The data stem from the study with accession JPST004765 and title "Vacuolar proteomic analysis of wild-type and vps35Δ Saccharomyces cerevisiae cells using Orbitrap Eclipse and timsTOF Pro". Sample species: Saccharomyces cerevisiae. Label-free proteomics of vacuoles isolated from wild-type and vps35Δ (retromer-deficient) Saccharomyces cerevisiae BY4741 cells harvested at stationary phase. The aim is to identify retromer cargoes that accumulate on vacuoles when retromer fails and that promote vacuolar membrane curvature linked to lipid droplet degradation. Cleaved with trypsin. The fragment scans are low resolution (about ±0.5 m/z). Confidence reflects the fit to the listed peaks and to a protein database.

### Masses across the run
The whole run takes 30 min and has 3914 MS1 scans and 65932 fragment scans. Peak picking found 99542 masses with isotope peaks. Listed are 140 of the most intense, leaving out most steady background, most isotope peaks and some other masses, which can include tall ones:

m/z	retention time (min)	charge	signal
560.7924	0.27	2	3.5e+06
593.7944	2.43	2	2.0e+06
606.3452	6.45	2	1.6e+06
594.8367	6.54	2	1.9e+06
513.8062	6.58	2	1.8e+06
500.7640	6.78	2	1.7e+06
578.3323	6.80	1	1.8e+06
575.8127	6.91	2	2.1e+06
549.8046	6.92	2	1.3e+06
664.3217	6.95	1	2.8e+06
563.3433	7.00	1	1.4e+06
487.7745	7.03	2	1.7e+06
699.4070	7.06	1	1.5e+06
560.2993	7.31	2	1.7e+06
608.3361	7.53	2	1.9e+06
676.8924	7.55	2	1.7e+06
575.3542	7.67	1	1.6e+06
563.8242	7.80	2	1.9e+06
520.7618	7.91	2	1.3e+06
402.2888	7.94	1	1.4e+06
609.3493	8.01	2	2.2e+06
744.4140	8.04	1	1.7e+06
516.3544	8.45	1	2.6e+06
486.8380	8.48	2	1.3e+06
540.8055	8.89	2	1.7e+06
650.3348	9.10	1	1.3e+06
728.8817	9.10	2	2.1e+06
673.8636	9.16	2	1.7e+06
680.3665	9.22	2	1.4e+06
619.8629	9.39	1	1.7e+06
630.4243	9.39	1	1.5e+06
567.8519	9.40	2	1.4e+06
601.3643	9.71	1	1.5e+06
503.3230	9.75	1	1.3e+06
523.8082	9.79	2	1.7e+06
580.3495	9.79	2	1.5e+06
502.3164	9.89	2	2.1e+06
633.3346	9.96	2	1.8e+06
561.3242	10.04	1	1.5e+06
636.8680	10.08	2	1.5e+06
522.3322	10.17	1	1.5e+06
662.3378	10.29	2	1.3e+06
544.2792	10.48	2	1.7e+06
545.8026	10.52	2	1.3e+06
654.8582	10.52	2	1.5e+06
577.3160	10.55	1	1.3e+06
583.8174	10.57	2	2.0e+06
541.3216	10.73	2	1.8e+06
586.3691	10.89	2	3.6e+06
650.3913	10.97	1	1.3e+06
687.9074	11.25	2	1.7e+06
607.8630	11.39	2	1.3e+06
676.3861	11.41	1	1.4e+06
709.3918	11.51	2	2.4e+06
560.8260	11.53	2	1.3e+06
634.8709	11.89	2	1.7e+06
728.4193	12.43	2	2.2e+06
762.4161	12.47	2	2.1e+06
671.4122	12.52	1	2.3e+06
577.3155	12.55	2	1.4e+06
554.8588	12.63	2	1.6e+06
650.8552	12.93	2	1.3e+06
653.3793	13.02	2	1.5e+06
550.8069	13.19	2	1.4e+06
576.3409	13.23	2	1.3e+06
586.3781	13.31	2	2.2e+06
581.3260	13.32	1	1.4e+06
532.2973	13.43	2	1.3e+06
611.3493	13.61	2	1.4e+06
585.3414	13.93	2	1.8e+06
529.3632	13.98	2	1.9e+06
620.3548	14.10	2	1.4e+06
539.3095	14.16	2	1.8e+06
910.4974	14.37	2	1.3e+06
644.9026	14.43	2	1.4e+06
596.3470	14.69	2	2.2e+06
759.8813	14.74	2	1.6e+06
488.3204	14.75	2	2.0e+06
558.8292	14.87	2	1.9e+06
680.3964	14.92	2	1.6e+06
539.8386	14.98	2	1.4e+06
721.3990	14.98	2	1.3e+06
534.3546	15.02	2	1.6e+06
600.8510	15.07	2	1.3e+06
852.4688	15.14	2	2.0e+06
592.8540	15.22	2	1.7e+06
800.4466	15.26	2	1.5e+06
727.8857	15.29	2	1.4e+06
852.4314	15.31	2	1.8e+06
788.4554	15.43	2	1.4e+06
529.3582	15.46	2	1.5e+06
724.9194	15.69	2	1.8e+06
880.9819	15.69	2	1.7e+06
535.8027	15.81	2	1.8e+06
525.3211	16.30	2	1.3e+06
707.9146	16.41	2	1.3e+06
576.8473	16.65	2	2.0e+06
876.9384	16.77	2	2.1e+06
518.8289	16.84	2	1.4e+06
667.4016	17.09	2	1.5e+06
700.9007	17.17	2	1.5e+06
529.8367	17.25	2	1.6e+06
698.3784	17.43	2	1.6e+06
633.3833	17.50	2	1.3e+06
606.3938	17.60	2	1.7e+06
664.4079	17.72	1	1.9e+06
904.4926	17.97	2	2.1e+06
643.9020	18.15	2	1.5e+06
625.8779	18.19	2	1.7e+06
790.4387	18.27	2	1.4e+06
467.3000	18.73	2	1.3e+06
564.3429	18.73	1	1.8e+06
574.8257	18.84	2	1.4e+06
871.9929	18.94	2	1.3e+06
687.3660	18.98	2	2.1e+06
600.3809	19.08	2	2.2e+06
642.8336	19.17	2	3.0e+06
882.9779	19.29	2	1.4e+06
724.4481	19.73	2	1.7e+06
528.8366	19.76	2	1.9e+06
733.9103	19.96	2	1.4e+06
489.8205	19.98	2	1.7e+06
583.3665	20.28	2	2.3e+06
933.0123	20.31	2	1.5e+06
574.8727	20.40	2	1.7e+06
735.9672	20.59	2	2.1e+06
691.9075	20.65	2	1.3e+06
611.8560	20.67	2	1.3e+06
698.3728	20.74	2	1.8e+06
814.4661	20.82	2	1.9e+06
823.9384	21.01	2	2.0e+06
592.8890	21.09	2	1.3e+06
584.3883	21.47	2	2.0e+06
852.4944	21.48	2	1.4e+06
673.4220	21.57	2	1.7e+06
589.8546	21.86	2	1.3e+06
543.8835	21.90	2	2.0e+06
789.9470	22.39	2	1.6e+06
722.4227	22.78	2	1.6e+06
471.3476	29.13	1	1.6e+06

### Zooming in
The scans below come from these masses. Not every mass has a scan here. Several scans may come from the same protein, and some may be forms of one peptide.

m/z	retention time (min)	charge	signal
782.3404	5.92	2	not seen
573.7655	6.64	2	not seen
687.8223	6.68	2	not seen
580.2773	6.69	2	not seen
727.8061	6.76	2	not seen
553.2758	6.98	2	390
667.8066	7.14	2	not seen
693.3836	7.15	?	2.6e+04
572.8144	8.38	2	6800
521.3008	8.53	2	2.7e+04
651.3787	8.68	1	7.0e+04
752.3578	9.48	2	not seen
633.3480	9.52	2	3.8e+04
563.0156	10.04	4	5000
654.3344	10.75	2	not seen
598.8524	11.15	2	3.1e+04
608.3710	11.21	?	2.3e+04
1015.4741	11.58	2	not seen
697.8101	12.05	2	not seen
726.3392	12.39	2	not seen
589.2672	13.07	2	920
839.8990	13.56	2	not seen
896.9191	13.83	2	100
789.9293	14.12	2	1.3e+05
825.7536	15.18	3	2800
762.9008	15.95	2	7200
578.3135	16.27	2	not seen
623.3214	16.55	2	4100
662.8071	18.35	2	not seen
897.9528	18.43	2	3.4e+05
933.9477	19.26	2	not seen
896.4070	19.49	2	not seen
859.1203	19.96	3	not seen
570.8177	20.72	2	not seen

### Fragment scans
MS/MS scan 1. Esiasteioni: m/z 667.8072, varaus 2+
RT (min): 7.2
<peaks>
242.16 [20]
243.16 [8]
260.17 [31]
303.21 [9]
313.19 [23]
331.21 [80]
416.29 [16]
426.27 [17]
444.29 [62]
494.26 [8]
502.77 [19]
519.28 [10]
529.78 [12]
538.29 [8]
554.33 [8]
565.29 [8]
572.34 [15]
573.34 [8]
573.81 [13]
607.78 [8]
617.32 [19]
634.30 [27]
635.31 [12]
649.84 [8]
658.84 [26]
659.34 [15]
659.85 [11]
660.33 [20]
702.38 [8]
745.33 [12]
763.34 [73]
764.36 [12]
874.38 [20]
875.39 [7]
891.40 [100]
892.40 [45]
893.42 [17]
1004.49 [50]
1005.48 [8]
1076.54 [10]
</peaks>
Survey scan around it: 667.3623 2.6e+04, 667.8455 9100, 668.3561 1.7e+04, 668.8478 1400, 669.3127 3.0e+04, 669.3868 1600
Fragment ions: [(519.28, "y4"), (634.30, "y5 +D"), (763.34, "y6 +E"), (891.40, "y7 +Q"), (1004.49, "y8 +I"), (502.77, "y8++"), (538.29, "y9++ +A"), (573.81, "y10++ +A"), (260.17, "b3 +TSA"), (331.21, "b4 +A"), (444.29, "b5 +I"), (572.34, "b6 +Q"), (745.33, "y6-H2O"), (874.38, "y7-NH3"), (242.16, "b3-H2O"), (313.19, "b4-H2O"), (426.27, "b5-H2O"), (554.33, "b6-H2O"), (303.21, "a4"), (416.29, "a5"), (617.32, "y5-NH3 or y11++"), (658.84, "precursor-H2O++"), (635.31, "y5 iso1"), (764.36, "y6 iso1"), (875.39, "y7-NH3 iso1"), (892.40, "y7 iso1"), (1005.48, "y8 iso1")]
Proposed sequence: TSAAIQEDENEK
Probability: 0.99
From: Lipid droplet organization protein LDO45 (LDO45, P40218)

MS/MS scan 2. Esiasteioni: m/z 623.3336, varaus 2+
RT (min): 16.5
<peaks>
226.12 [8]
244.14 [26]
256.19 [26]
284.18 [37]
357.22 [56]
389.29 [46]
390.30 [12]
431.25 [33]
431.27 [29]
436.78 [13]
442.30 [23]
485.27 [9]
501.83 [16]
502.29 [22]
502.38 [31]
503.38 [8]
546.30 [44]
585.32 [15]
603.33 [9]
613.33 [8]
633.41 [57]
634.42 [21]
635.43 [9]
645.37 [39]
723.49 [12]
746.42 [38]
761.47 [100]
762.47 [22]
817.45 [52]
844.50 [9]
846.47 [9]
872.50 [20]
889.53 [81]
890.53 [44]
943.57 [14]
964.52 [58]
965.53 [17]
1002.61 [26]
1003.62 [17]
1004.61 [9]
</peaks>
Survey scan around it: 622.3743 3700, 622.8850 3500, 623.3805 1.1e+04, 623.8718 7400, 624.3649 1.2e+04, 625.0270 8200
Fragment ions: [(389.29, "y3 +ITR"), (502.38, "y4 +I"), (633.41, "y5 +M"), (761.47, "y6 +Q"), (889.53, "y7 +Q"), (1002.61, "y8 +L"), (501.83, "y8++"), (244.14, "b2 +NE"), (357.22, "b3 +L"), (485.27, "b4 +Q"), (613.33, "b5 +Q"), (872.50, "y7-NH3"), (226.12, "b2-H2O"), (585.32, "a5"), (390.30, "y3 iso1"), (503.38, "y4 iso1"), (634.42, "y5 iso1"), (762.47, "y6 iso1"), (890.53, "y7 iso1"), (1003.62, "y8 iso1")]
Proposed sequence: NELQQMIITR
Probability: 0.99
From: Regulatory protein SIR3 (SIR3, P06701)

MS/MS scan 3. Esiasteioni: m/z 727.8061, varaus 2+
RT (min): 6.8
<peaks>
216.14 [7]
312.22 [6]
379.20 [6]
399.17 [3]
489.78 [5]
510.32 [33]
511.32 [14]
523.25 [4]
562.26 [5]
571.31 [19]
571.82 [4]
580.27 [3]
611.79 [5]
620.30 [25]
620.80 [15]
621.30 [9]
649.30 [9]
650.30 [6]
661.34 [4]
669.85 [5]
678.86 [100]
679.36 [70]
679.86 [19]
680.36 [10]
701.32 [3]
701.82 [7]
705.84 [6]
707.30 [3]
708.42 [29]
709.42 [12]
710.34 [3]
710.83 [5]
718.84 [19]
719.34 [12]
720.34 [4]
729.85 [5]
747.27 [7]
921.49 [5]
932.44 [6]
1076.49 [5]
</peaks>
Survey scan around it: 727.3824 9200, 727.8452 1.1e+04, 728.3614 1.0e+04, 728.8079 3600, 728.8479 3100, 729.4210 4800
Fragment ions: [(312.22, "y2 +HR"), (510.32, "y4 +PT"), (708.42, "y6 +PT"), (932.44, "y8 +GS[+79.9663]"), (1076.49, "y10 +GS"), (620.30, "y11++ +Y"), (216.14, "b2 +SQ"), (379.20, "b3 +Y"), (523.25, "b5 +GS"), (580.27, "b6 +G"), (747.27, "b7 +S[+79.9663]"), (921.49, "y9-H3PO4"), (489.78, "y10-H3PO4++"), (571.31, "y11-H3PO4++"), (562.26, "b6-H2O"), (649.30, "b7-H3PO4"), (678.86, "precursor-H3PO4++"), (718.84, "precursor-H2O++"), (511.32, "y4 iso1"), (709.42, "y6 iso1")]
Proposed sequence: SQYGSGS[+79.9663]PTPTHR
Probability: 0.98
From: Uncharacterized vacuolar membrane protein YNL115C (YNL115C, P53925) (or a close relative)

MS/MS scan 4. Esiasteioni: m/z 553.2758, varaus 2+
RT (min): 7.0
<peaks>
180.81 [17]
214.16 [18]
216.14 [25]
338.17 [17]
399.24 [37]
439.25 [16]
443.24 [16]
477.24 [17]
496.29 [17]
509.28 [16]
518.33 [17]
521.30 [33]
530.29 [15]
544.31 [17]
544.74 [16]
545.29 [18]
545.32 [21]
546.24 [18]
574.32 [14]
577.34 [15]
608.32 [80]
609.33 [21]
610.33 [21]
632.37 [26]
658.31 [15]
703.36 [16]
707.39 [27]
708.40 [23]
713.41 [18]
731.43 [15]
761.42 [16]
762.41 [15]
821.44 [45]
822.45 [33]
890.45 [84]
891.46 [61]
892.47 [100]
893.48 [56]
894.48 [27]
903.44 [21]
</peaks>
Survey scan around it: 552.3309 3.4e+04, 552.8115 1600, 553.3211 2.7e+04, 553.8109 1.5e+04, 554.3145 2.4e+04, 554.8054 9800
Fragment ions: [(521.30, "y5"), (608.32, "y6 +S"), (707.39, "y7 +V"), (821.44, "y8 +N"), (892.47, "y9 +A"), (496.29, "y10++ +V"), (214.16, "b2 +NV"), (399.24, "b4 +AN"), (544.31, "precursor-H2O++"), (609.33, "y6 iso1"), (893.48, "y9 iso1")]
Proposed sequence: NVANVSGSTEK
Probability: 0.99
From: Regulatory protein SIR3 (SIR3, P06701)

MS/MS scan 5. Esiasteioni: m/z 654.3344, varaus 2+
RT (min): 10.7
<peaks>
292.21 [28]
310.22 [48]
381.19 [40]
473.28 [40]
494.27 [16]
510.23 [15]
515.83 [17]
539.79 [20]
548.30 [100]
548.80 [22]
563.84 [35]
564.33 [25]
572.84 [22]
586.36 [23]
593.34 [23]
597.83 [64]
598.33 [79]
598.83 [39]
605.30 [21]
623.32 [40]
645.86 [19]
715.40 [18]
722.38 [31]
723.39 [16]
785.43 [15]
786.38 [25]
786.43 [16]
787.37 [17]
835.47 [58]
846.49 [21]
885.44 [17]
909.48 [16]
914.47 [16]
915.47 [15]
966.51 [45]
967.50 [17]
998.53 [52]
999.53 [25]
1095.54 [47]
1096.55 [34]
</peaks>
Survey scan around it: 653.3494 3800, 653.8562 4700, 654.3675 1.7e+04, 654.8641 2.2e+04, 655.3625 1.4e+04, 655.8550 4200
Fragment ions: [(310.22, "y2 +KY"), (473.28, "y3 +Y"), (586.36, "y4 +I"), (715.40, "y5 +E"), (909.48, "y7 +GH"), (966.51, "y8 +G"), (1095.54, "y9 +E"), (548.30, "y9++"), (597.83, "y10++ +V"), (593.34, "b6"), (722.38, "b7 +E"), (835.47, "b8 +I"), (998.53, "b9 +Y"), (563.84, "b10++ +K"), (292.21, "y2-H2O"), (381.19, "b4-H2O"), (723.39, "b7 iso1"), (967.50, "y8 iso1"), (999.53, "b9 iso1"), (1096.55, "y9 iso1")]
Proposed sequence: IVEGGHEIYKY
Probability: 0.99
From: Uncharacterized vacuolar membrane protein YNL115C (YNL115C, P53925) (or a close relative)

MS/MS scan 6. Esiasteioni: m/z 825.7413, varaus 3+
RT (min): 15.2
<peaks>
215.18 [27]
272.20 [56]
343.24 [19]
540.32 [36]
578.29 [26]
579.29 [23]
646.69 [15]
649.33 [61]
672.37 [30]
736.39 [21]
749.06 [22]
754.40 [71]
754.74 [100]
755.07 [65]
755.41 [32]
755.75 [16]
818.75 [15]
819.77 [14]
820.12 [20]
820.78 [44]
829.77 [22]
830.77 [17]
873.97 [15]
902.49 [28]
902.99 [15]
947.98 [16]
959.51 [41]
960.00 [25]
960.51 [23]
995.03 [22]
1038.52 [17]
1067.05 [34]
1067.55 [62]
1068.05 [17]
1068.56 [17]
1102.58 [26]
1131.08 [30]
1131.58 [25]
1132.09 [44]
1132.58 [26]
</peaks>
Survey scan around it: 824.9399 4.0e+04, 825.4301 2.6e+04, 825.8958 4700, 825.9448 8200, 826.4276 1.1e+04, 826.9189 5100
Fragment ions: [(873.97, "y16++"), (902.49, "y17++ +G"), (959.51, "y18++ +N"), (995.03, "y19++ +A"), (1038.52, "y20++ +S"), (1067.05, "y21++ +G"), (1102.58, "y22++ +A"), (1131.08, "y23++ +G"), (754.74, "y23+++"), (215.18, "b2 +TL"), (272.20, "b3 +G"), (343.24, "b4 +A"), (672.37, "b8"), (540.32, "b7-H2O"), (820.12, "precursor-H2O+++")]
Proposed sequence: TLGAGSANGPAVNEGRDIESDGFIK
Probability: 0.90
From: Uncharacterized vacuolar membrane protein YNL115C (YNL115C, P53925) (or a close relative)

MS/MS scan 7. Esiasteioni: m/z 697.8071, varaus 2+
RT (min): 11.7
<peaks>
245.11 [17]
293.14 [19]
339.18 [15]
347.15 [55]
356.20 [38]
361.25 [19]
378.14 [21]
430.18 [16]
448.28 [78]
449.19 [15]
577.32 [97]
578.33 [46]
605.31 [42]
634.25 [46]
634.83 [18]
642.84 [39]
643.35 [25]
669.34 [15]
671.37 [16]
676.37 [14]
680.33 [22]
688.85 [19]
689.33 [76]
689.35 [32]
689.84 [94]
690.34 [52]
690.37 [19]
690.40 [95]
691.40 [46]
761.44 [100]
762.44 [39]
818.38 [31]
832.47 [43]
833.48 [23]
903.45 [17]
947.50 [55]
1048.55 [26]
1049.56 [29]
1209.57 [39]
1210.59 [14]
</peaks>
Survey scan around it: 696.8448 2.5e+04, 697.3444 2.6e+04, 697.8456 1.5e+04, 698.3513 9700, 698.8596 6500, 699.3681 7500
Fragment ions: [(361.25, "y3 +VDK"), (448.28, "y4 +S"), (577.32, "y5 +E"), (690.40, "y6 +L"), (761.44, "y7 +A"), (832.47, "y8 +A"), (947.50, "y9 +D"), (1048.55, "y10 +T"), (669.34, "y12++ +Q[+0.9840]C[+57.0215]"), (347.15, "b3 +GQ[+0.9840]C[+57.0215]"), (634.25, "b6 +TDA"), (818.38, "b8 +AL"), (245.11, "y2-NH3"), (430.18, "b4-H2O"), (688.85, "precursor-H2O++"), (449.19, "y4 iso1"), (578.33, "y5 iso1"), (691.40, "y6 iso1"), (762.44, "y7 iso1"), (833.48, "y8 iso1")]
Proposed sequence: GQ[+0.9840]C[+57.0215]TDAALESVDK
Probability: 0.45
Runners-up: anything else (confidence 0.55)
From: Serine palmitoyltransferase 2 (LCB2, P40970), if the peptide is right

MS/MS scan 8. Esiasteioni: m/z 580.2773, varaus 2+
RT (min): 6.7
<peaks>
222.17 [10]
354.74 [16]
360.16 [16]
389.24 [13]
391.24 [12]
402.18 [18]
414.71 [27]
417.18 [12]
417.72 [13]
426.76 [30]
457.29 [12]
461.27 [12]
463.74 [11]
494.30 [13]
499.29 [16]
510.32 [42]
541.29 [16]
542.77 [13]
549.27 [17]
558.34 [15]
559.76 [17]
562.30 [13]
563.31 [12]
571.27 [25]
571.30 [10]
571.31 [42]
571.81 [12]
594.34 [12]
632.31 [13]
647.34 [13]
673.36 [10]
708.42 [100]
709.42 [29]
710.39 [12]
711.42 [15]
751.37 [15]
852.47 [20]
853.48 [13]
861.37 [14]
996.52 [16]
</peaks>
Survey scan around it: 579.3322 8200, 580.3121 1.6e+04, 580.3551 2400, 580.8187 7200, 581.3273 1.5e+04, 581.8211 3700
Fragment ions: [(510.32, "y4"), (708.42, "y6 +PT"), (354.74, "y6++"), (852.47, "y8 +GS"), (426.76, "y8++"), (996.52, "y10 +GS"), (549.27, "b6"), (594.34, "y5-NH3"), (632.31, "b7-H2O"), (571.31, "precursor-H2O++"), (709.42, "y6 iso1"), (853.48, "y8 iso1")]
Proposed sequence: YGSGSPTPTHR
Probability: 0.98
From: Uncharacterized vacuolar membrane protein YNL115C (YNL115C, P53925) (or a close relative)

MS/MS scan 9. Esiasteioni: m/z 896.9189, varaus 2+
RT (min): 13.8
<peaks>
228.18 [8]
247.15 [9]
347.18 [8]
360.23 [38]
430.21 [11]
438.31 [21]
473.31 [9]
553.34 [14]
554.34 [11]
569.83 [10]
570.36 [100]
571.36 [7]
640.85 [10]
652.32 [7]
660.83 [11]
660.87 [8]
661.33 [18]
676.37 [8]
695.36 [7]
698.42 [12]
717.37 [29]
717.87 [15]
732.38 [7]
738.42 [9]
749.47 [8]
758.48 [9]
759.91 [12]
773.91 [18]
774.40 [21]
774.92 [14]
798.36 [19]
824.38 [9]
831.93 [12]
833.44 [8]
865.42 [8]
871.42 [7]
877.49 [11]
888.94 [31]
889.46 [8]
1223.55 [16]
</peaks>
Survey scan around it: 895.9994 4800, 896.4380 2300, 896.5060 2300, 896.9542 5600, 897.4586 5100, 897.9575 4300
Fragment ions: [(247.15, "y2 +NN"), (360.23, "y3 +L"), (473.31, "y4 +L"), (570.36, "y5 +P"), (698.42, "y6 +Q"), (732.38, "y13++"), (661.33, "b6"), (798.36, "b7 +H"), (1223.55, "b11"), (660.83, "b12++ +P"), (717.37, "b13++ +L"), (773.91, "b14++ +L"), (553.34, "y5-NH3"), (877.49, "b8-H2O"), (571.36, "y5 iso1")]
Proposed sequence: TDIDSEHPEAQPLLNN
Probability: 0.99
From: Uncharacterized vacuolar membrane protein YNL115C (YNL115C, P53925) (or a close relative)

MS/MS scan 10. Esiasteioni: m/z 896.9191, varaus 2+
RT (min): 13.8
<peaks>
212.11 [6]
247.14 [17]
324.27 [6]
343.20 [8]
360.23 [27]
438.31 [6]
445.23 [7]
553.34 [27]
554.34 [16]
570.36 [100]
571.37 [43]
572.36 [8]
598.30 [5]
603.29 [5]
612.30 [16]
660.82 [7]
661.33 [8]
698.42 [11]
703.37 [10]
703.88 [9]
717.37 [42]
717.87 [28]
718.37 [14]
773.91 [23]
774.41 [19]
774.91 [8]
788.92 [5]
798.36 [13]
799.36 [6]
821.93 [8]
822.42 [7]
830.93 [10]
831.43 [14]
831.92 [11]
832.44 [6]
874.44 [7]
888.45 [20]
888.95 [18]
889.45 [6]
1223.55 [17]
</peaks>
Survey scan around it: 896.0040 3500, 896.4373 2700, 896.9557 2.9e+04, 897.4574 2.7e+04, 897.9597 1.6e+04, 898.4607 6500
The same precursor as scan 9 and at about the same time. The peaks in common include scan 9's b11, b12++, b13++, b14++, y2, y3, y5 and y6.
Fragment ions: [(247.14, "y2 +NN"), (360.23, "y3 +L"), (570.36, "y5 +PL"), (698.42, "y6 +Q"), (788.92, "y14++"), (445.23, "b4"), (661.33, "b6 +SE"), (798.36, "b7 +H"), (1223.55, "b11"), (612.30, "b11++"), (660.82, "b12++ +P"), (717.37, "b13++ +L"), (773.91, "b14++ +L"), (830.93, "b15++ +N"), (343.20, "y3-NH3"), (553.34, "y5-NH3"), (603.29, "b11-H2O++"), (571.37, "y5 iso1"), (799.36, "b7 iso1")]
Proposed sequence: TDIDSEHPEAQPLLNN
Probability: 0.99
From: Uncharacterized vacuolar membrane protein YNL115C (YNL115C, P53925) (or a close relative)

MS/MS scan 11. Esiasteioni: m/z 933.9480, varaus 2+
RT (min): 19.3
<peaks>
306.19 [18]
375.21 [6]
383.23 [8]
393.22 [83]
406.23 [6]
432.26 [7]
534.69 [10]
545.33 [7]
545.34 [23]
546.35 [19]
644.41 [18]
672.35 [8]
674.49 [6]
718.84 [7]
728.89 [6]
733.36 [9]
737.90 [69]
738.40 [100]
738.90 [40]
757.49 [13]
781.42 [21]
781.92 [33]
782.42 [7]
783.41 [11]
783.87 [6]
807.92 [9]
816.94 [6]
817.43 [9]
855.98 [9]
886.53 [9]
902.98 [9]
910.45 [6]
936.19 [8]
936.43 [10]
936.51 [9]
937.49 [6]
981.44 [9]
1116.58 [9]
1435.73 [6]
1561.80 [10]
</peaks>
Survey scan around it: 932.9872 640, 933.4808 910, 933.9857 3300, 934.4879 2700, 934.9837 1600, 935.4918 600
Fragment ions: [(432.26, "y3 +QER"), (545.34, "y4 +L"), (644.41, "y5 +V"), (757.49, "y6 +I"), (886.53, "y7 +E"), (1116.58, "y9 +DD"), (737.90, "y13++"), (1561.80, "y14 +S"), (781.42, "y14++"), (816.94, "y15++ +A"), (306.19, "b3 +SFA"), (393.22, "b4 +S"), (981.44, "b10"), (1435.73, "b14"), (728.89, "y13-H2O++"), (807.92, "y15-H2O++"), (375.21, "b4-H2O"), (733.36, "b8-H2O")]
Proposed sequence: SFASPGGFDDEIVLQER
Probability: 0.99
From: Protein SSH4 (SSH4, P32343)

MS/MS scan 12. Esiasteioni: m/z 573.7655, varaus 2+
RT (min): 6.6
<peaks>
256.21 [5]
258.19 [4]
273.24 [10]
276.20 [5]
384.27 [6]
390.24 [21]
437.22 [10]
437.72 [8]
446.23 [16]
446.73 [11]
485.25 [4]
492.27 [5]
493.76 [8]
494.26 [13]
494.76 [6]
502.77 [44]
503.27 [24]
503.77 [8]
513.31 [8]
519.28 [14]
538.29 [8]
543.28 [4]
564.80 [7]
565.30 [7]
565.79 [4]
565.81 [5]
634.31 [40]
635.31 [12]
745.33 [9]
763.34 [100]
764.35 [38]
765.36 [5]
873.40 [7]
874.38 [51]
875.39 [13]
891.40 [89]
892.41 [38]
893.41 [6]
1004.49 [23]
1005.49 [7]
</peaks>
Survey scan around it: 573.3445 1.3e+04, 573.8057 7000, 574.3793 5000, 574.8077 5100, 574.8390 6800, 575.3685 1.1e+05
Relative to scan 1, the neutral mass is about 188.08 Da lighter. Recurring here: scan 1's y4, y5, y6, y7, y8, y8++ and y9++. Shifted by that mass: that scan's b5 to 256.21 (b3 here), b6 to 384.27 (b4 here).
Fragment ions: [(276.20, "y2 +EK"), (390.24, "y3 +N"), (519.28, "y4 +E"), (634.31, "y5 +D"), (763.34, "y6 +E"), (891.40, "y7 +Q"), (446.23, "y7++"), (1004.49, "y8 +I"), (502.77, "y8++"), (538.29, "y9++ +A"), (256.21, "b3 +AAI"), (384.27, "b4 +Q"), (513.31, "b5 +E"), (258.19, "y2-H2O"), (745.33, "y6-H2O"), (873.40, "y7-H2O"), (874.38, "y7-NH3"), (437.22, "y7-H2O++"), (493.76, "y8-H2O++"), (485.25, "a5"), (564.80, "precursor-H2O++"), (635.31, "y5 iso1"), (764.35, "y6 iso1"), (875.39, "y7-NH3 iso1"), (892.41, "y7 iso1"), (1005.49, "y8 iso1")]
Proposed sequence: AAIQEDENEK
Probability: 0.99
From: Lipid droplet organization protein LDO45 (LDO45, P40218)

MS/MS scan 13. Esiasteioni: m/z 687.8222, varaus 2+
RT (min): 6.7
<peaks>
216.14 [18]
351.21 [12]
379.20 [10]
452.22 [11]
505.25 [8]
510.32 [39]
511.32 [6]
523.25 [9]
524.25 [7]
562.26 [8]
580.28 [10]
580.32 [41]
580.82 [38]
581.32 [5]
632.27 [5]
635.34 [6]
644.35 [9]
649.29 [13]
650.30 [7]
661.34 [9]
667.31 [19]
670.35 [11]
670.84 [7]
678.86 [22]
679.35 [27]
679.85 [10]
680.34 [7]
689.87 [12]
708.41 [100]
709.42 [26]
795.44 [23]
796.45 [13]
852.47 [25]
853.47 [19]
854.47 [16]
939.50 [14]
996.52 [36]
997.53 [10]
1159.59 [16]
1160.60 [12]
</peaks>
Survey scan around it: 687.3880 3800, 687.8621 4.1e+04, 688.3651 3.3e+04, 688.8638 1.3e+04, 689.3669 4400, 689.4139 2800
Compared with scan 3, the neutral mass is about 79.97 Da lighter. Shared peaks include that scan's b2, b3, b5, b6, y4 and y6. Shifted by that mass: scan 3's b7 to 667.31, y8 to 852.47, y10 to 996.52.
Fragment ions: [(510.32, "y4"), (708.41, "y6 +PT"), (795.44, "y7 +S"), (852.47, "y8 +G"), (939.50, "y9 +S"), (996.52, "y10 +G"), (1159.59, "y11 +Y"), (644.35, "y12++ +Q"), (216.14, "b2 +SQ"), (379.20, "b3 +Y"), (523.25, "b5 +GS"), (580.32, "b6 +G"), (667.31, "b7 +S"), (635.34, "y12-H2O++"), (505.25, "b5-H2O"), (562.26, "b6-H2O"), (649.29, "b7-H2O"), (351.21, "a3"), (678.86, "precursor-H2O++"), (511.32, "y4 iso1"), (709.42, "y6 iso1"), (796.45, "y7 iso1"), (997.53, "y10 iso1"), (1160.60, "y11 iso1")]
Proposed sequence: SQYGSGSPTPTHR
Probability: 0.99
From: Uncharacterized vacuolar membrane protein YNL115C (YNL115C, P53925) (or a close relative)

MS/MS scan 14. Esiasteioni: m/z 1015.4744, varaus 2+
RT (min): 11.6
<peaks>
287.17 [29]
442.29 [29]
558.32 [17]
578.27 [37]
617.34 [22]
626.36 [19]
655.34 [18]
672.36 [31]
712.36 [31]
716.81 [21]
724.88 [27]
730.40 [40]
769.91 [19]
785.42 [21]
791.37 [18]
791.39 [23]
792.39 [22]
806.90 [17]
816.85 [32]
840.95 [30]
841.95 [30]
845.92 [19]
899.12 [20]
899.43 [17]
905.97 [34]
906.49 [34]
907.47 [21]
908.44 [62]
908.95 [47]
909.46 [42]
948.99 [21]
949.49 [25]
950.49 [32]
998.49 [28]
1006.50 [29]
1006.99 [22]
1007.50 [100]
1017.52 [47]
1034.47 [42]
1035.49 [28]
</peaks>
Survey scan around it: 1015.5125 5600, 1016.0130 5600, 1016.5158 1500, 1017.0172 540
Fragment ions: [(578.27, "y5"), (791.39, "y7 +GR"), (1034.47, "y9 +NE"), (908.44, "y19++"), (558.32, "b7"), (672.36, "b8 +N"), (840.95, "b18++"), (948.99, "b20++ +ES"), (655.34, "b8-NH3"), (712.36, "b9-NH3"), (1006.50, "precursor-H2O++"), (1035.49, "y9 iso1")]
Proposed sequence: TLGAGSANGPAVNEGRDIESD
Probability: 0.80
Runners-up: anything else (confidence 0.20)
From: Uncharacterized vacuolar membrane protein YNL115C (YNL115C, P53925) (or a close relative), if the peptide is right

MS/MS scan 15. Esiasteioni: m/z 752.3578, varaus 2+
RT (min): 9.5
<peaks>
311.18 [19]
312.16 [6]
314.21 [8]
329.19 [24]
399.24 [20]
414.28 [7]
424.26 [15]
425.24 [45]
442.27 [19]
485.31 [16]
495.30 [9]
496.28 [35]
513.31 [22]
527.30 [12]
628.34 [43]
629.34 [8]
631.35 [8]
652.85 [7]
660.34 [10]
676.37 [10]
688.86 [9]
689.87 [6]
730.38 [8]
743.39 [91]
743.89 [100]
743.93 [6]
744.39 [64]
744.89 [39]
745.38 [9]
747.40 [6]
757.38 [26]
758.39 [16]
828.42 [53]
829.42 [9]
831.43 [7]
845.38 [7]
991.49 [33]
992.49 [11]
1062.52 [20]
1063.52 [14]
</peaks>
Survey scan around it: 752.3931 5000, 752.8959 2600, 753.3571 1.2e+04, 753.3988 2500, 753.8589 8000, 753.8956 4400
Fragment ions: [(399.24, "y3 +HDK"), (527.30, "y5 +GA"), (628.34, "y6 +T"), (757.38, "y7 +E"), (828.42, "y8 +A"), (991.49, "y9 +Y"), (1062.52, "y10 +A"), (652.85, "y12++ +EL"), (329.19, "b3 +QAE"), (442.27, "b4 +L"), (513.31, "b5 +A"), (676.37, "b6 +Y"), (747.40, "b7 +A"), (311.18, "b3-H2O"), (424.26, "b4-H2O"), (425.24, "b4-NH3"), (495.30, "b5-H2O"), (730.38, "b7-NH3"), (414.28, "a4"), (485.31, "a5"), (496.28, "b5-NH3 or y9++"), (743.39, "precursor-H2O++"), (629.34, "y6 iso1"), (758.39, "y7 iso1"), (829.42, "y8 iso1"), (992.49, "y9 iso1"), (1063.52, "y10 iso1")]
Proposed sequence: QAELAYAETGAHDK
Probability: 0.99
From: Guanylate kinase (GUK1, P15454)

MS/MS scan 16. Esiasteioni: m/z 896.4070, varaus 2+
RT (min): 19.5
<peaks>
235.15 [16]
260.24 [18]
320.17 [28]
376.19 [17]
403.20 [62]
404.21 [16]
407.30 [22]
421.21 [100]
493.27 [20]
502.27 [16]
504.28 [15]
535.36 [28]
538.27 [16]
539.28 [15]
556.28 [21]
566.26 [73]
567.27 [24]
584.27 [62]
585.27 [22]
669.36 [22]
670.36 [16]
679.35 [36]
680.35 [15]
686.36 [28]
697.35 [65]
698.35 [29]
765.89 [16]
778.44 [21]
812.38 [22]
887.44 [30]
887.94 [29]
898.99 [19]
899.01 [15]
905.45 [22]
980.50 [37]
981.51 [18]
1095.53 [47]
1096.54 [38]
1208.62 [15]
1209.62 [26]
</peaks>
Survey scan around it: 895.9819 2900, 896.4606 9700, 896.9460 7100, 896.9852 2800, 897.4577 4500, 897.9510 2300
Fragment ions: [(260.24, "y2 +IK"), (407.30, "y3 +F"), (535.36, "y4 +Q"), (778.44, "y6 +DQ"), (980.50, "y8 +SD"), (1095.53, "y9 +D"), (1208.62, "y10 +L"), (686.36, "y11++ +Y"), (320.17, "b3 +DFG"), (421.21, "b4 +T"), (584.27, "b5 +Y"), (697.35, "b6 +L"), (812.38, "b7 +D"), (403.20, "b4-H2O"), (566.26, "b5-H2O"), (679.35, "b6-H2O"), (235.15, "a2"), (556.28, "a5"), (669.36, "a6"), (887.44, "precursor-H2O++"), (404.21, "b4-H2O iso1"), (567.27, "b5-H2O iso1"), (585.27, "b5 iso1"), (680.35, "b6-H2O iso1"), (698.35, "b6 iso1"), (981.51, "y8 iso1"), (1096.54, "y9 iso1")]
Proposed sequence: DFGTYLDSDDQQFIK
Probability: 0.99
From: Protein SSH4 (SSH4, P32343)

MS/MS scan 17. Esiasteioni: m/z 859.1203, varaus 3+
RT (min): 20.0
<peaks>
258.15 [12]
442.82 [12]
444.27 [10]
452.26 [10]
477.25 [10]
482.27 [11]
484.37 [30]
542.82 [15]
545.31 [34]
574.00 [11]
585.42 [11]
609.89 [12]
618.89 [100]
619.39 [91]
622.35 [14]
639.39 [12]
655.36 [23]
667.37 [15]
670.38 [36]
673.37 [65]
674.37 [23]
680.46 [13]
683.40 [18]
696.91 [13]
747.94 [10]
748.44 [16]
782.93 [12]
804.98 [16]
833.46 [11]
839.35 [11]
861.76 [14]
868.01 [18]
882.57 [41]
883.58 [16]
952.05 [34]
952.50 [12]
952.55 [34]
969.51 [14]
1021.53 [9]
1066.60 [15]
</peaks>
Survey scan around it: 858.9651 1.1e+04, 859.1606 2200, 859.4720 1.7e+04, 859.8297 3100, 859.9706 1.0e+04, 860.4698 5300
Fragment ions: [(484.37, "y4"), (585.42, "y5 +T"), (882.57, "y8 +PLS"), (618.89, "y11++ +PQE"), (683.40, "y12++ +E"), (868.01, "y15++ +QLQ"), (952.05, "y17++ +PA"), (1066.60, "y19++ +TQ"), (444.27, "b4"), (545.31, "b5 +T"), (673.37, "b6 +Q"), (969.51, "b9 +PAQ"), (670.38, "b12++ +LQE"), (782.93, "b14++ +PQ"), (609.89, "y11-H2O++"), (655.36, "b6-H2O or y6-NH3"), (674.37, "b6 iso1"), (883.58, "y8 iso1")]
Proposed sequence: MALQTQPAQLQEPQEPLSTLRPV
Probability: 0.90
From: Lipid droplet organization protein LDO45 (LDO45, P40218) (or a close relative)

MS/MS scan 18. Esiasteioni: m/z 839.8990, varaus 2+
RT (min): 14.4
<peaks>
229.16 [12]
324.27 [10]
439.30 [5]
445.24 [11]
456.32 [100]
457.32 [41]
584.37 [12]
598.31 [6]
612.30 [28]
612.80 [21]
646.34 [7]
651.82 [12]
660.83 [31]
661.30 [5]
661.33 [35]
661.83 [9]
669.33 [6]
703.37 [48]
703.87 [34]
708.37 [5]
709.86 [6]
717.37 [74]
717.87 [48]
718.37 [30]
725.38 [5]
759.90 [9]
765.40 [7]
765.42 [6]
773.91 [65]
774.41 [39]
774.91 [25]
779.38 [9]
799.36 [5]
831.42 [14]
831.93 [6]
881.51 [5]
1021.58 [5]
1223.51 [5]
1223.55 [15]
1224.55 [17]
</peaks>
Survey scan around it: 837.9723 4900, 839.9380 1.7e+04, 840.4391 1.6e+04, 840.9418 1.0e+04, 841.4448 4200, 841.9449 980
Against scan 9, the neutral mass is about 114.04 Da lighter. Shared peaks include scan 9's b6, b11, b12++, b13++ and b14++. Shifted by that mass: scan 9's y5 to 456.32 (y4 here), y6 to 584.37 (y5 here).
Fragment ions: [(456.32, "y4"), (584.37, "y5 +Q"), (881.51, "y8 +PEA"), (445.24, "b4"), (661.33, "b6 +SE"), (1223.55, "b11"), (612.30, "b11++"), (660.83, "b12++ +P"), (717.37, "b13++ +L"), (773.91, "b14++ +L"), (229.16, "y2-NH3"), (439.30, "y4-NH3"), (651.82, "b12-H2O++"), (708.37, "b13-H2O++"), (457.32, "y4 iso1")]
Proposed sequence: TDIDSEHPEAQPLLN
Probability: 0.99
From: Uncharacterized vacuolar membrane protein YNL115C (YNL115C, P53925) (or a close relative)

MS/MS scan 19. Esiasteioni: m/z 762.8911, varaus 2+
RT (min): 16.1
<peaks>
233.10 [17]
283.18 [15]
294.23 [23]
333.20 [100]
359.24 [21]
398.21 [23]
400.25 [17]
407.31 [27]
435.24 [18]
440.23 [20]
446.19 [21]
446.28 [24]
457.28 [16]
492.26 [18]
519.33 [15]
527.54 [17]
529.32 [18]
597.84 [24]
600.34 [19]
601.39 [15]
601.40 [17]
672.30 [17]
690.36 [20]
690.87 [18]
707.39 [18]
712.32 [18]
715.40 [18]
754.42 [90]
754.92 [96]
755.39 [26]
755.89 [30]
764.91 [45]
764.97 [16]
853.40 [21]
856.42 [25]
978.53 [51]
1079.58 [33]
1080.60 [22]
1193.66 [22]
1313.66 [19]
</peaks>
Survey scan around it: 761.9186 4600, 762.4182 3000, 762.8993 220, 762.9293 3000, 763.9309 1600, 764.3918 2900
Fragment ions: [(294.23, "y2 +FK"), (407.31, "y3 +L"), (978.53, "y8"), (1079.58, "y9 +T"), (333.20, "b3 +FGQ"), (446.28, "b4 +L"), (529.32, "b5-H2O"), (519.33, "a5"), (1080.60, "y9 iso1")]
Proposed sequence: FGQLTNSNQQLFK
Probability: 0.90
From: mRNA export factor GLE1 (GLE1, Q12315)

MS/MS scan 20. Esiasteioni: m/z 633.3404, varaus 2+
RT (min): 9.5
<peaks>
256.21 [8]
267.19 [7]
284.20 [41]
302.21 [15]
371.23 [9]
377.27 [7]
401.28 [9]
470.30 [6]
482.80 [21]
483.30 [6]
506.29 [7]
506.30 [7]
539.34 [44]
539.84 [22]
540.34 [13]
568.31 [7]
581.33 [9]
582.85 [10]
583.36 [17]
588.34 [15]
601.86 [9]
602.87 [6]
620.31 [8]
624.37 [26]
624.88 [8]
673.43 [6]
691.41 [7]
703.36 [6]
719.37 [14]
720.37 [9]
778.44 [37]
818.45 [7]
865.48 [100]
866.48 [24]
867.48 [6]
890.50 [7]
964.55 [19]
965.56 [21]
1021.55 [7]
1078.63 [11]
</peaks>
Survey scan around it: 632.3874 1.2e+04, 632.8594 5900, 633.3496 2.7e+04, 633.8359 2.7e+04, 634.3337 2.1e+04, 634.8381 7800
Fragment ions: [(377.27, "y3 +MVK"), (506.30, "y4 +E"), (691.41, "y5 +K[+57.0215]"), (778.44, "y6 +S"), (865.48, "y7 +S"), (964.55, "y8 +V"), (482.80, "y8++"), (539.34, "y9++ +I"), (582.85, "y10++ +S"), (302.21, "b3 +TSI"), (401.28, "b4 +V"), (673.43, "y5-H2O"), (284.20, "b3-H2O"), (470.30, "b5-H2O"), (624.37, "precursor-H2O++"), (866.48, "y7 iso1")]
Proposed sequence: TSIVSSK[+57.0215]EMVK
Probability: 0.70
Runners-up: anything else (confidence 0.30)
From: Uncharacterized vacuolar membrane protein YNL115C (YNL115C, P53925) (or a close relative), if the peptide is right

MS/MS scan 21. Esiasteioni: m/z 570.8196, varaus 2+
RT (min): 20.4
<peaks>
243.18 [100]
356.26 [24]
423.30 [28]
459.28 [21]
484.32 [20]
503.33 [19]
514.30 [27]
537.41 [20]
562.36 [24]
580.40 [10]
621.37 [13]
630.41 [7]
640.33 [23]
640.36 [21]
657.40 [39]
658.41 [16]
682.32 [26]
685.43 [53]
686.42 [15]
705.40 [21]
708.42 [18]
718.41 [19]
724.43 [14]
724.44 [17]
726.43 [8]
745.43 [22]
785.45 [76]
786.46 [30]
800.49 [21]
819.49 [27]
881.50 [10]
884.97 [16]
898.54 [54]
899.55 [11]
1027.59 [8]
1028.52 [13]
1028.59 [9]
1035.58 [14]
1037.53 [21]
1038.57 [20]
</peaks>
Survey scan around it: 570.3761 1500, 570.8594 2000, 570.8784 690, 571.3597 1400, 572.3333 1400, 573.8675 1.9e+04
Fragment ions: [(423.30, "y3 +LYK"), (657.40, "y5 +SF"), (785.45, "y6 +Q"), (898.54, "y7 +L"), (1027.59, "y8 +E"), (514.30, "y8++"), (243.18, "b2 +LE"), (356.26, "b3 +L"), (484.32, "b4 +Q"), (718.41, "b6 +SF"), (640.33, "y5-NH3"), (881.50, "y7-NH3"), (658.41, "y5 iso1"), (786.46, "y6 iso1"), (899.55, "y7 iso1")]
Proposed sequence: LELQSFLYK
Probability: 0.80
Runners-up: anything else (confidence 0.20)

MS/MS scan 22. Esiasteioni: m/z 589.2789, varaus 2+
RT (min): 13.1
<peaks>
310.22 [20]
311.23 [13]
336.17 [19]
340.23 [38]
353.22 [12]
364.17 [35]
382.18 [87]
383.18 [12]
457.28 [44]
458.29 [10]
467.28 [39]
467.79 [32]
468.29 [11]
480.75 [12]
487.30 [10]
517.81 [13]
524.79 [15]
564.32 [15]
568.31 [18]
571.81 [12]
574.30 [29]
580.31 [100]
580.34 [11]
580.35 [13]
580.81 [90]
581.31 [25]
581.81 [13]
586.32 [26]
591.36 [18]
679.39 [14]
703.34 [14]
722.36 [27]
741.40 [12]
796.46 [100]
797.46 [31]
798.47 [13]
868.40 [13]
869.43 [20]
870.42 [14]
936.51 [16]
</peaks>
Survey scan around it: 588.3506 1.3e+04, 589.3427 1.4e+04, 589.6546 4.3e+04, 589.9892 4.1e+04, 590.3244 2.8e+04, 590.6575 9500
Fragment ions: [(310.22, "y2 +YK"), (457.28, "y3 +F"), (586.32, "y4 +E"), (796.46, "y6 +PL"), (467.28, "y7++ +H"), (524.79, "y8++ +D"), (382.18, "b3 +EDH"), (868.40, "b7"), (568.31, "y4-H2O"), (364.17, "b3-H2O"), (574.30, "b5-H2O"), (703.34, "b6-H2O"), (564.32, "a5"), (580.31, "precursor-H2O++"), (383.18, "b3 iso1"), (458.29, "y3 iso1"), (797.46, "y6 iso1")]
Proposed sequence: EDHPLEFYK
Probability: 0.99
From: Regulatory protein SIR3 (SIR3, P06701)

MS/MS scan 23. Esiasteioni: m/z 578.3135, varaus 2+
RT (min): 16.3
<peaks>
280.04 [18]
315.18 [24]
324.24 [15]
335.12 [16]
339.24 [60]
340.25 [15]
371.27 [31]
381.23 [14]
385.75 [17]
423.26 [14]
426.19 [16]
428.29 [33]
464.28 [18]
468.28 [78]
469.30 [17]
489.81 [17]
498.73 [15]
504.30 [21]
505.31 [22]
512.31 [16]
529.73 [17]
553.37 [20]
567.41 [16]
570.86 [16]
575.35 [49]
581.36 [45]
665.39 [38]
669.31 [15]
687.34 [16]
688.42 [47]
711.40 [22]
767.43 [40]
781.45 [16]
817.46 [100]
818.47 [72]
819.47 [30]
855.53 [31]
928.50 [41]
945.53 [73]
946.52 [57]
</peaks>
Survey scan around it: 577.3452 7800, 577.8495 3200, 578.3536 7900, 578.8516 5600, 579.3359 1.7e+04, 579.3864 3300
Fragment ions: [(504.30, "y4"), (575.35, "y5 +A"), (688.42, "y6 +I"), (817.46, "y7 +E"), (945.53, "y8 +Q"), (529.73, "y9++ +L"), (339.24, "b3 +PLQ"), (468.28, "b4 +E"), (581.36, "b5 +I"), (767.43, "b7 +AD"), (553.37, "a5"), (469.30, "b4 iso1")]
Proposed sequence: PLQEIADELK
Probability: 0.99
From: Mannose-6-phosphate isomerase (PMI40, P29952)

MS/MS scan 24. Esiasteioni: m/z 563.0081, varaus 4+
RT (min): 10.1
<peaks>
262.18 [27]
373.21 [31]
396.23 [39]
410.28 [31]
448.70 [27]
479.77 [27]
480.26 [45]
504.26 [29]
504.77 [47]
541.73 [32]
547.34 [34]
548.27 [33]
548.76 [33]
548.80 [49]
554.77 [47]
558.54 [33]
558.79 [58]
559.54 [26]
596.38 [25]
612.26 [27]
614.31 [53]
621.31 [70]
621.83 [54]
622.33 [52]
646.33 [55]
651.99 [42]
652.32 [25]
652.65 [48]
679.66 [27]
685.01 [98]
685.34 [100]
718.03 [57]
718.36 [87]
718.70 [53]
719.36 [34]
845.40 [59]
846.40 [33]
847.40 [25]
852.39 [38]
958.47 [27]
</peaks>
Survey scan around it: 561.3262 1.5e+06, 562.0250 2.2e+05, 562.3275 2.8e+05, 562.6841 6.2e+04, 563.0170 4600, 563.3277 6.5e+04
Fragment ions: [(262.18, "y2 +DK"), (621.31, "y5 +TEE"), (845.40, "y7 +SH"), (958.47, "y8 +L"), (479.77, "y8++"), (621.83, "y10++ +FH"), (614.31, "y15+++"), (652.32, "y16+++ +N"), (685.34, "y17+++ +V"), (718.36, "y18+++ +V"), (410.28, "b4"), (547.34, "b5 +H"), (396.23, "b7++ +ED"), (504.26, "b9++ +SE"), (646.33, "b11++ +FH"), (558.79, "precursor-H2O++++"), (846.40, "y7 iso1")]
Proposed sequence: PVVNHEDSEFHLSHTEEDK
Probability: 0.99
From: UBX domain-containing protein 2 (UBX2, Q04228)

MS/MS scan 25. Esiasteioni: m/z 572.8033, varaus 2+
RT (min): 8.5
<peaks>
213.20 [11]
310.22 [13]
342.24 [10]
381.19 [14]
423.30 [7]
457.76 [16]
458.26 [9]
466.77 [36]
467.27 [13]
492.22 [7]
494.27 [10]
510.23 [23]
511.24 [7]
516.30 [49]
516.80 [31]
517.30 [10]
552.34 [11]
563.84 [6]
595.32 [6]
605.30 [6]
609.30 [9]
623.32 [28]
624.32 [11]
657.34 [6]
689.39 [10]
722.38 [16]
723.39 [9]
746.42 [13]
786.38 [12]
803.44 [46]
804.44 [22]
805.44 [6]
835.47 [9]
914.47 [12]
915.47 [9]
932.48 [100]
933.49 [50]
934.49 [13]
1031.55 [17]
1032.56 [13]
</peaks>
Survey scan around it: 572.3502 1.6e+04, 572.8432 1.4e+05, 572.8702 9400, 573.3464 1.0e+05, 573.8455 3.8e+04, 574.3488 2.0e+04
Against scan 5, this peptide measures about 163.06 Da lighter. Shared peaks include scan 5's b7 and b8. Shifted by that mass: that scan's y3 to 310.22 (y2 here), y4 to 423.30 (y3 here), y5 to 552.34 (y4 here), y7 to 746.42 (y6 here), y8 to 803.44 (y7 here).
Fragment ions: [(310.22, "y2 +YK"), (423.30, "y3 +I"), (552.34, "y4 +E"), (689.39, "y5 +H"), (746.42, "y6 +G"), (803.44, "y7 +G"), (932.48, "y8 +E"), (466.77, "y8++"), (1031.55, "y9 +V"), (516.30, "y9++"), (213.20, "b2 +IV"), (342.24, "b3 +E"), (722.38, "b7"), (835.47, "b8 +I"), (786.38, "y7-NH3"), (914.47, "y8-H2O"), (457.76, "y8-H2O++"), (381.19, "b4-H2O"), (563.84, "precursor-H2O++"), (723.39, "b7 iso1"), (804.44, "y7 iso1"), (933.49, "y8 iso1"), (1032.56, "y9 iso1")]
Proposed sequence: IVEGGHEIYK
Probability: 0.99
From: Uncharacterized vacuolar membrane protein YNL115C (YNL115C, P53925) (or a close relative)

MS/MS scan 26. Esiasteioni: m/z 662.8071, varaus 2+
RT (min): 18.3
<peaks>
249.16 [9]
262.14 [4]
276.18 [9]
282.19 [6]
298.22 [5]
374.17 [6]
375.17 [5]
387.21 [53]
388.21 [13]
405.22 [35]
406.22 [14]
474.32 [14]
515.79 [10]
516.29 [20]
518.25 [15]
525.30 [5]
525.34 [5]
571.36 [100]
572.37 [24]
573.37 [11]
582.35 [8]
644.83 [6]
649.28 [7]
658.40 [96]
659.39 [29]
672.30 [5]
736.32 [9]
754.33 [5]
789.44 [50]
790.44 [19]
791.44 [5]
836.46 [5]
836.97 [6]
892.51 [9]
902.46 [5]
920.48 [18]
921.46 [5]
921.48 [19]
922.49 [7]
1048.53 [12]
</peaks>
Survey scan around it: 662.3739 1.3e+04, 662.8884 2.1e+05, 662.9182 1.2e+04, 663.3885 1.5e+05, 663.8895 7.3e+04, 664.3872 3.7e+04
Fragment ions: [(474.32, "y4"), (571.36, "y5 +P"), (658.40, "y6 +S"), (789.44, "y7 +M"), (920.48, "y8 +M"), (1048.53, "y9 +Q"), (405.22, "b3 +EFQ"), (754.33, "b6 +MMS"), (902.46, "y8-H2O"), (515.79, "y9-H2O++"), (387.21, "b3-H2O"), (518.25, "b4-H2O"), (649.28, "b5-H2O"), (736.32, "b6-H2O"), (249.16, "a2"), (572.37, "y5 iso1"), (659.39, "y6 iso1"), (790.44, "y7 iso1"), (921.46, "y8 iso1")]
Proposed sequence: EFQMMSPPMVK
Probability: 0.99
From: Protein SSH4 (SSH4, P32343)

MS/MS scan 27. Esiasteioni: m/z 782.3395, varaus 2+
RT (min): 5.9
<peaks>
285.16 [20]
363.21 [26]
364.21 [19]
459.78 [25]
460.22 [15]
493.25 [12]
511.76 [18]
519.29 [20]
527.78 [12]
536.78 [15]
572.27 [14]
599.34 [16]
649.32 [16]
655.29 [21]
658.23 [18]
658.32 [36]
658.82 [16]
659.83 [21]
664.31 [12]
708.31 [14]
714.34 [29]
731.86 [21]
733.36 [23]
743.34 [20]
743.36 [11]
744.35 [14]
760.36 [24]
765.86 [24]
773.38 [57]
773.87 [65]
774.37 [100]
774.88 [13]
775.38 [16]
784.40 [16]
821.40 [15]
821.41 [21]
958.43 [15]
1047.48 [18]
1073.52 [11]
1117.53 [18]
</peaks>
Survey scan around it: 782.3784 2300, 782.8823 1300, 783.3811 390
Fragment ions: [(519.29, "y4"), (821.41, "y7 +TNS"), (536.78, "y9++ +NH"), (658.32, "y11++ +NE"), (731.86, "y12++ +F"), (363.21, "b3 +TFN"), (743.34, "b6 +ENH"), (958.43, "y8 or b8"), (773.38, "precursor-H2O++")]
Proposed sequence: TFNENHTNSTENR
Probability: 0.99
From: Uncharacterized vacuolar membrane protein YNL115C (YNL115C, P53925) (or a close relative)

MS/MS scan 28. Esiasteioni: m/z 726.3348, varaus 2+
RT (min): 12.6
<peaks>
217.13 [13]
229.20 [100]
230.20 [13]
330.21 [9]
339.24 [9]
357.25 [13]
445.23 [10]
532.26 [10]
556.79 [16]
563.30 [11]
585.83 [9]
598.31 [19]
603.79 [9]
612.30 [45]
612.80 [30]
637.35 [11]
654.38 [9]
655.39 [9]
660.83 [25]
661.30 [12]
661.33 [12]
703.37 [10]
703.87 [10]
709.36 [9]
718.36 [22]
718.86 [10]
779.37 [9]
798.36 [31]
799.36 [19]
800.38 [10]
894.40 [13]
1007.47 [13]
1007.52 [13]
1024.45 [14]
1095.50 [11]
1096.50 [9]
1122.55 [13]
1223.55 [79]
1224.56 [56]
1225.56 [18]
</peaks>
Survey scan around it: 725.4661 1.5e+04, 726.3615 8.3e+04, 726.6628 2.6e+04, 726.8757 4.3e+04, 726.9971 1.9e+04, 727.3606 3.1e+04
Against scan 18, this peptide measures about 227.13 Da lighter. Recurring here: scan 18's b4, b6, b11, b11++ and b12++. Shifted by that mass: that scan's y4 to 229.20 (y2 here), y5 to 357.25 (y3 here), y8 to 654.38 (y6 here).
Fragment ions: [(229.20, "y2 +PL"), (357.25, "y3 +Q"), (654.38, "y6 +PEA"), (1007.47, "y9 +SEH"), (1122.55, "y10 +D"), (217.13, "b2 +TD"), (330.21, "b3 +I"), (445.23, "b4 +D"), (532.26, "b5 +S"), (661.33, "b6 +E"), (798.36, "b7 +H"), (1024.45, "b9 +PE"), (1095.50, "b10 +A"), (1223.55, "b11 +Q"), (612.30, "b11++"), (660.83, "b12++ +P"), (339.24, "y3-H2O"), (637.35, "y6-NH3"), (799.36, "b7 iso1"), (1096.50, "b10 iso1"), (1224.56, "b11 iso1")]
Proposed sequence: TDIDSEHPEAQPL
Probability: 0.99
From: Uncharacterized vacuolar membrane protein YNL115C (YNL115C, P53925) (or a close relative)

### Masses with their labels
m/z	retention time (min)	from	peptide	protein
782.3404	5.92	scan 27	TFNENHTNSTENR	YNL115C (or a close relative)
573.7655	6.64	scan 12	AAIQEDENEK	LDO45
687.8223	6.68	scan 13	SQYGSGSPTPTHR	YNL115C (or a close relative)
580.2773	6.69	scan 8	YGSGSPTPTHR	YNL115C (or a close relative)
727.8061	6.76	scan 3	SQYGSGS[+79.9663]PTPTHR	YNL115C (or a close relative)
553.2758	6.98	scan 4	NVANVSGSTEK	SIR3
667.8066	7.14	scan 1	TSAAIQEDENEK	LDO45
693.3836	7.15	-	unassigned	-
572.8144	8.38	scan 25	IVEGGHEIYK	YNL115C (or a close relative)
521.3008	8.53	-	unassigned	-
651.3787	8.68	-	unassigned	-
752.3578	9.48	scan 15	QAELAYAETGAHDK	GUK1
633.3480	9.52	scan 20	TSIVSSK[+57.0215]EMVK (uncertain)	YNL115C (or a close relative), if the peptide is right
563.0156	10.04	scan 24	PVVNHEDSEFHLSHTEEDK	UBX2
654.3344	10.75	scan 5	IVEGGHEIYKY	YNL115C (or a close relative)
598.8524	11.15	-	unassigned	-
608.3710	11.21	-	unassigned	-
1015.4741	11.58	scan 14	TLGAGSANGPAVNEGRDIESD (uncertain)	YNL115C (or a close relative), if the peptide is right
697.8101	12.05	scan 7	GQ[+0.9840]C[+57.0215]TDAALESVDK (only a guess)	LCB2, if the peptide is right
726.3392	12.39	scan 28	TDIDSEHPEAQPL	YNL115C (or a close relative)
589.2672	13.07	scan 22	EDHPLEFYK	SIR3
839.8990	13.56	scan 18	TDIDSEHPEAQPLLN	YNL115C (or a close relative)
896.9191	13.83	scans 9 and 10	TDIDSEHPEAQPLLNN	YNL115C (or a close relative)
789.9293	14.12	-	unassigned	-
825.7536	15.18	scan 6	TLGAGSANGPAVNEGRDIESDGFIK	YNL115C (or a close relative)
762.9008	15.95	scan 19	FGQLTNSNQQLFK	GLE1
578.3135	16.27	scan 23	PLQEIADELK	PMI40
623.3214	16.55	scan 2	NELQQMIITR	SIR3
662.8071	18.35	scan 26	EFQMMSPPMVK	SSH4
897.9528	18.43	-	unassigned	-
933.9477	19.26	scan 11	SFASPGGFDDEIVLQER	SSH4
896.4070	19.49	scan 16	DFGTYLDSDDQQFIK	SSH4
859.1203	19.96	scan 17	MALQTQPAQLQEPQEPLSTLRPV	LDO45 (or a close relative)
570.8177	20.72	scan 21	LELQSFLYK (uncertain)	-

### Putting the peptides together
- Scans 1, 12 and 17: 3 peptides of Lipid droplet organization protein LDO45 (LDO45, P40218). These scans cover residues 111-122 and 337-359 of its 412 residues. 1 of the peptides could also come from a close relative.
- Scans 2, 4 and 22: 3 peptides of Regulatory protein SIR3 (SIR3, P06701). These scans cover residues 112-120, 728-737 and 791-801 of its 978 residues.
- Scans 3, 5, 6, 8, 9, 10, 13, 18, 25, 27 and 28: 9 peptides of Uncharacterized vacuolar membrane protein YNL115C (YNL115C, P53925). These scans cover residues 18-33, 37-61, 223-235, 238-250 and 610-620 of its 644 residues. Each could also come from a close relative. Scans 14 and 20 may belong here too.
- Scans 11, 16 and 26: 3 peptides of Protein SSH4 (SSH4, P32343). These scans cover residues 109-125 and 146-171 of its 579 residues.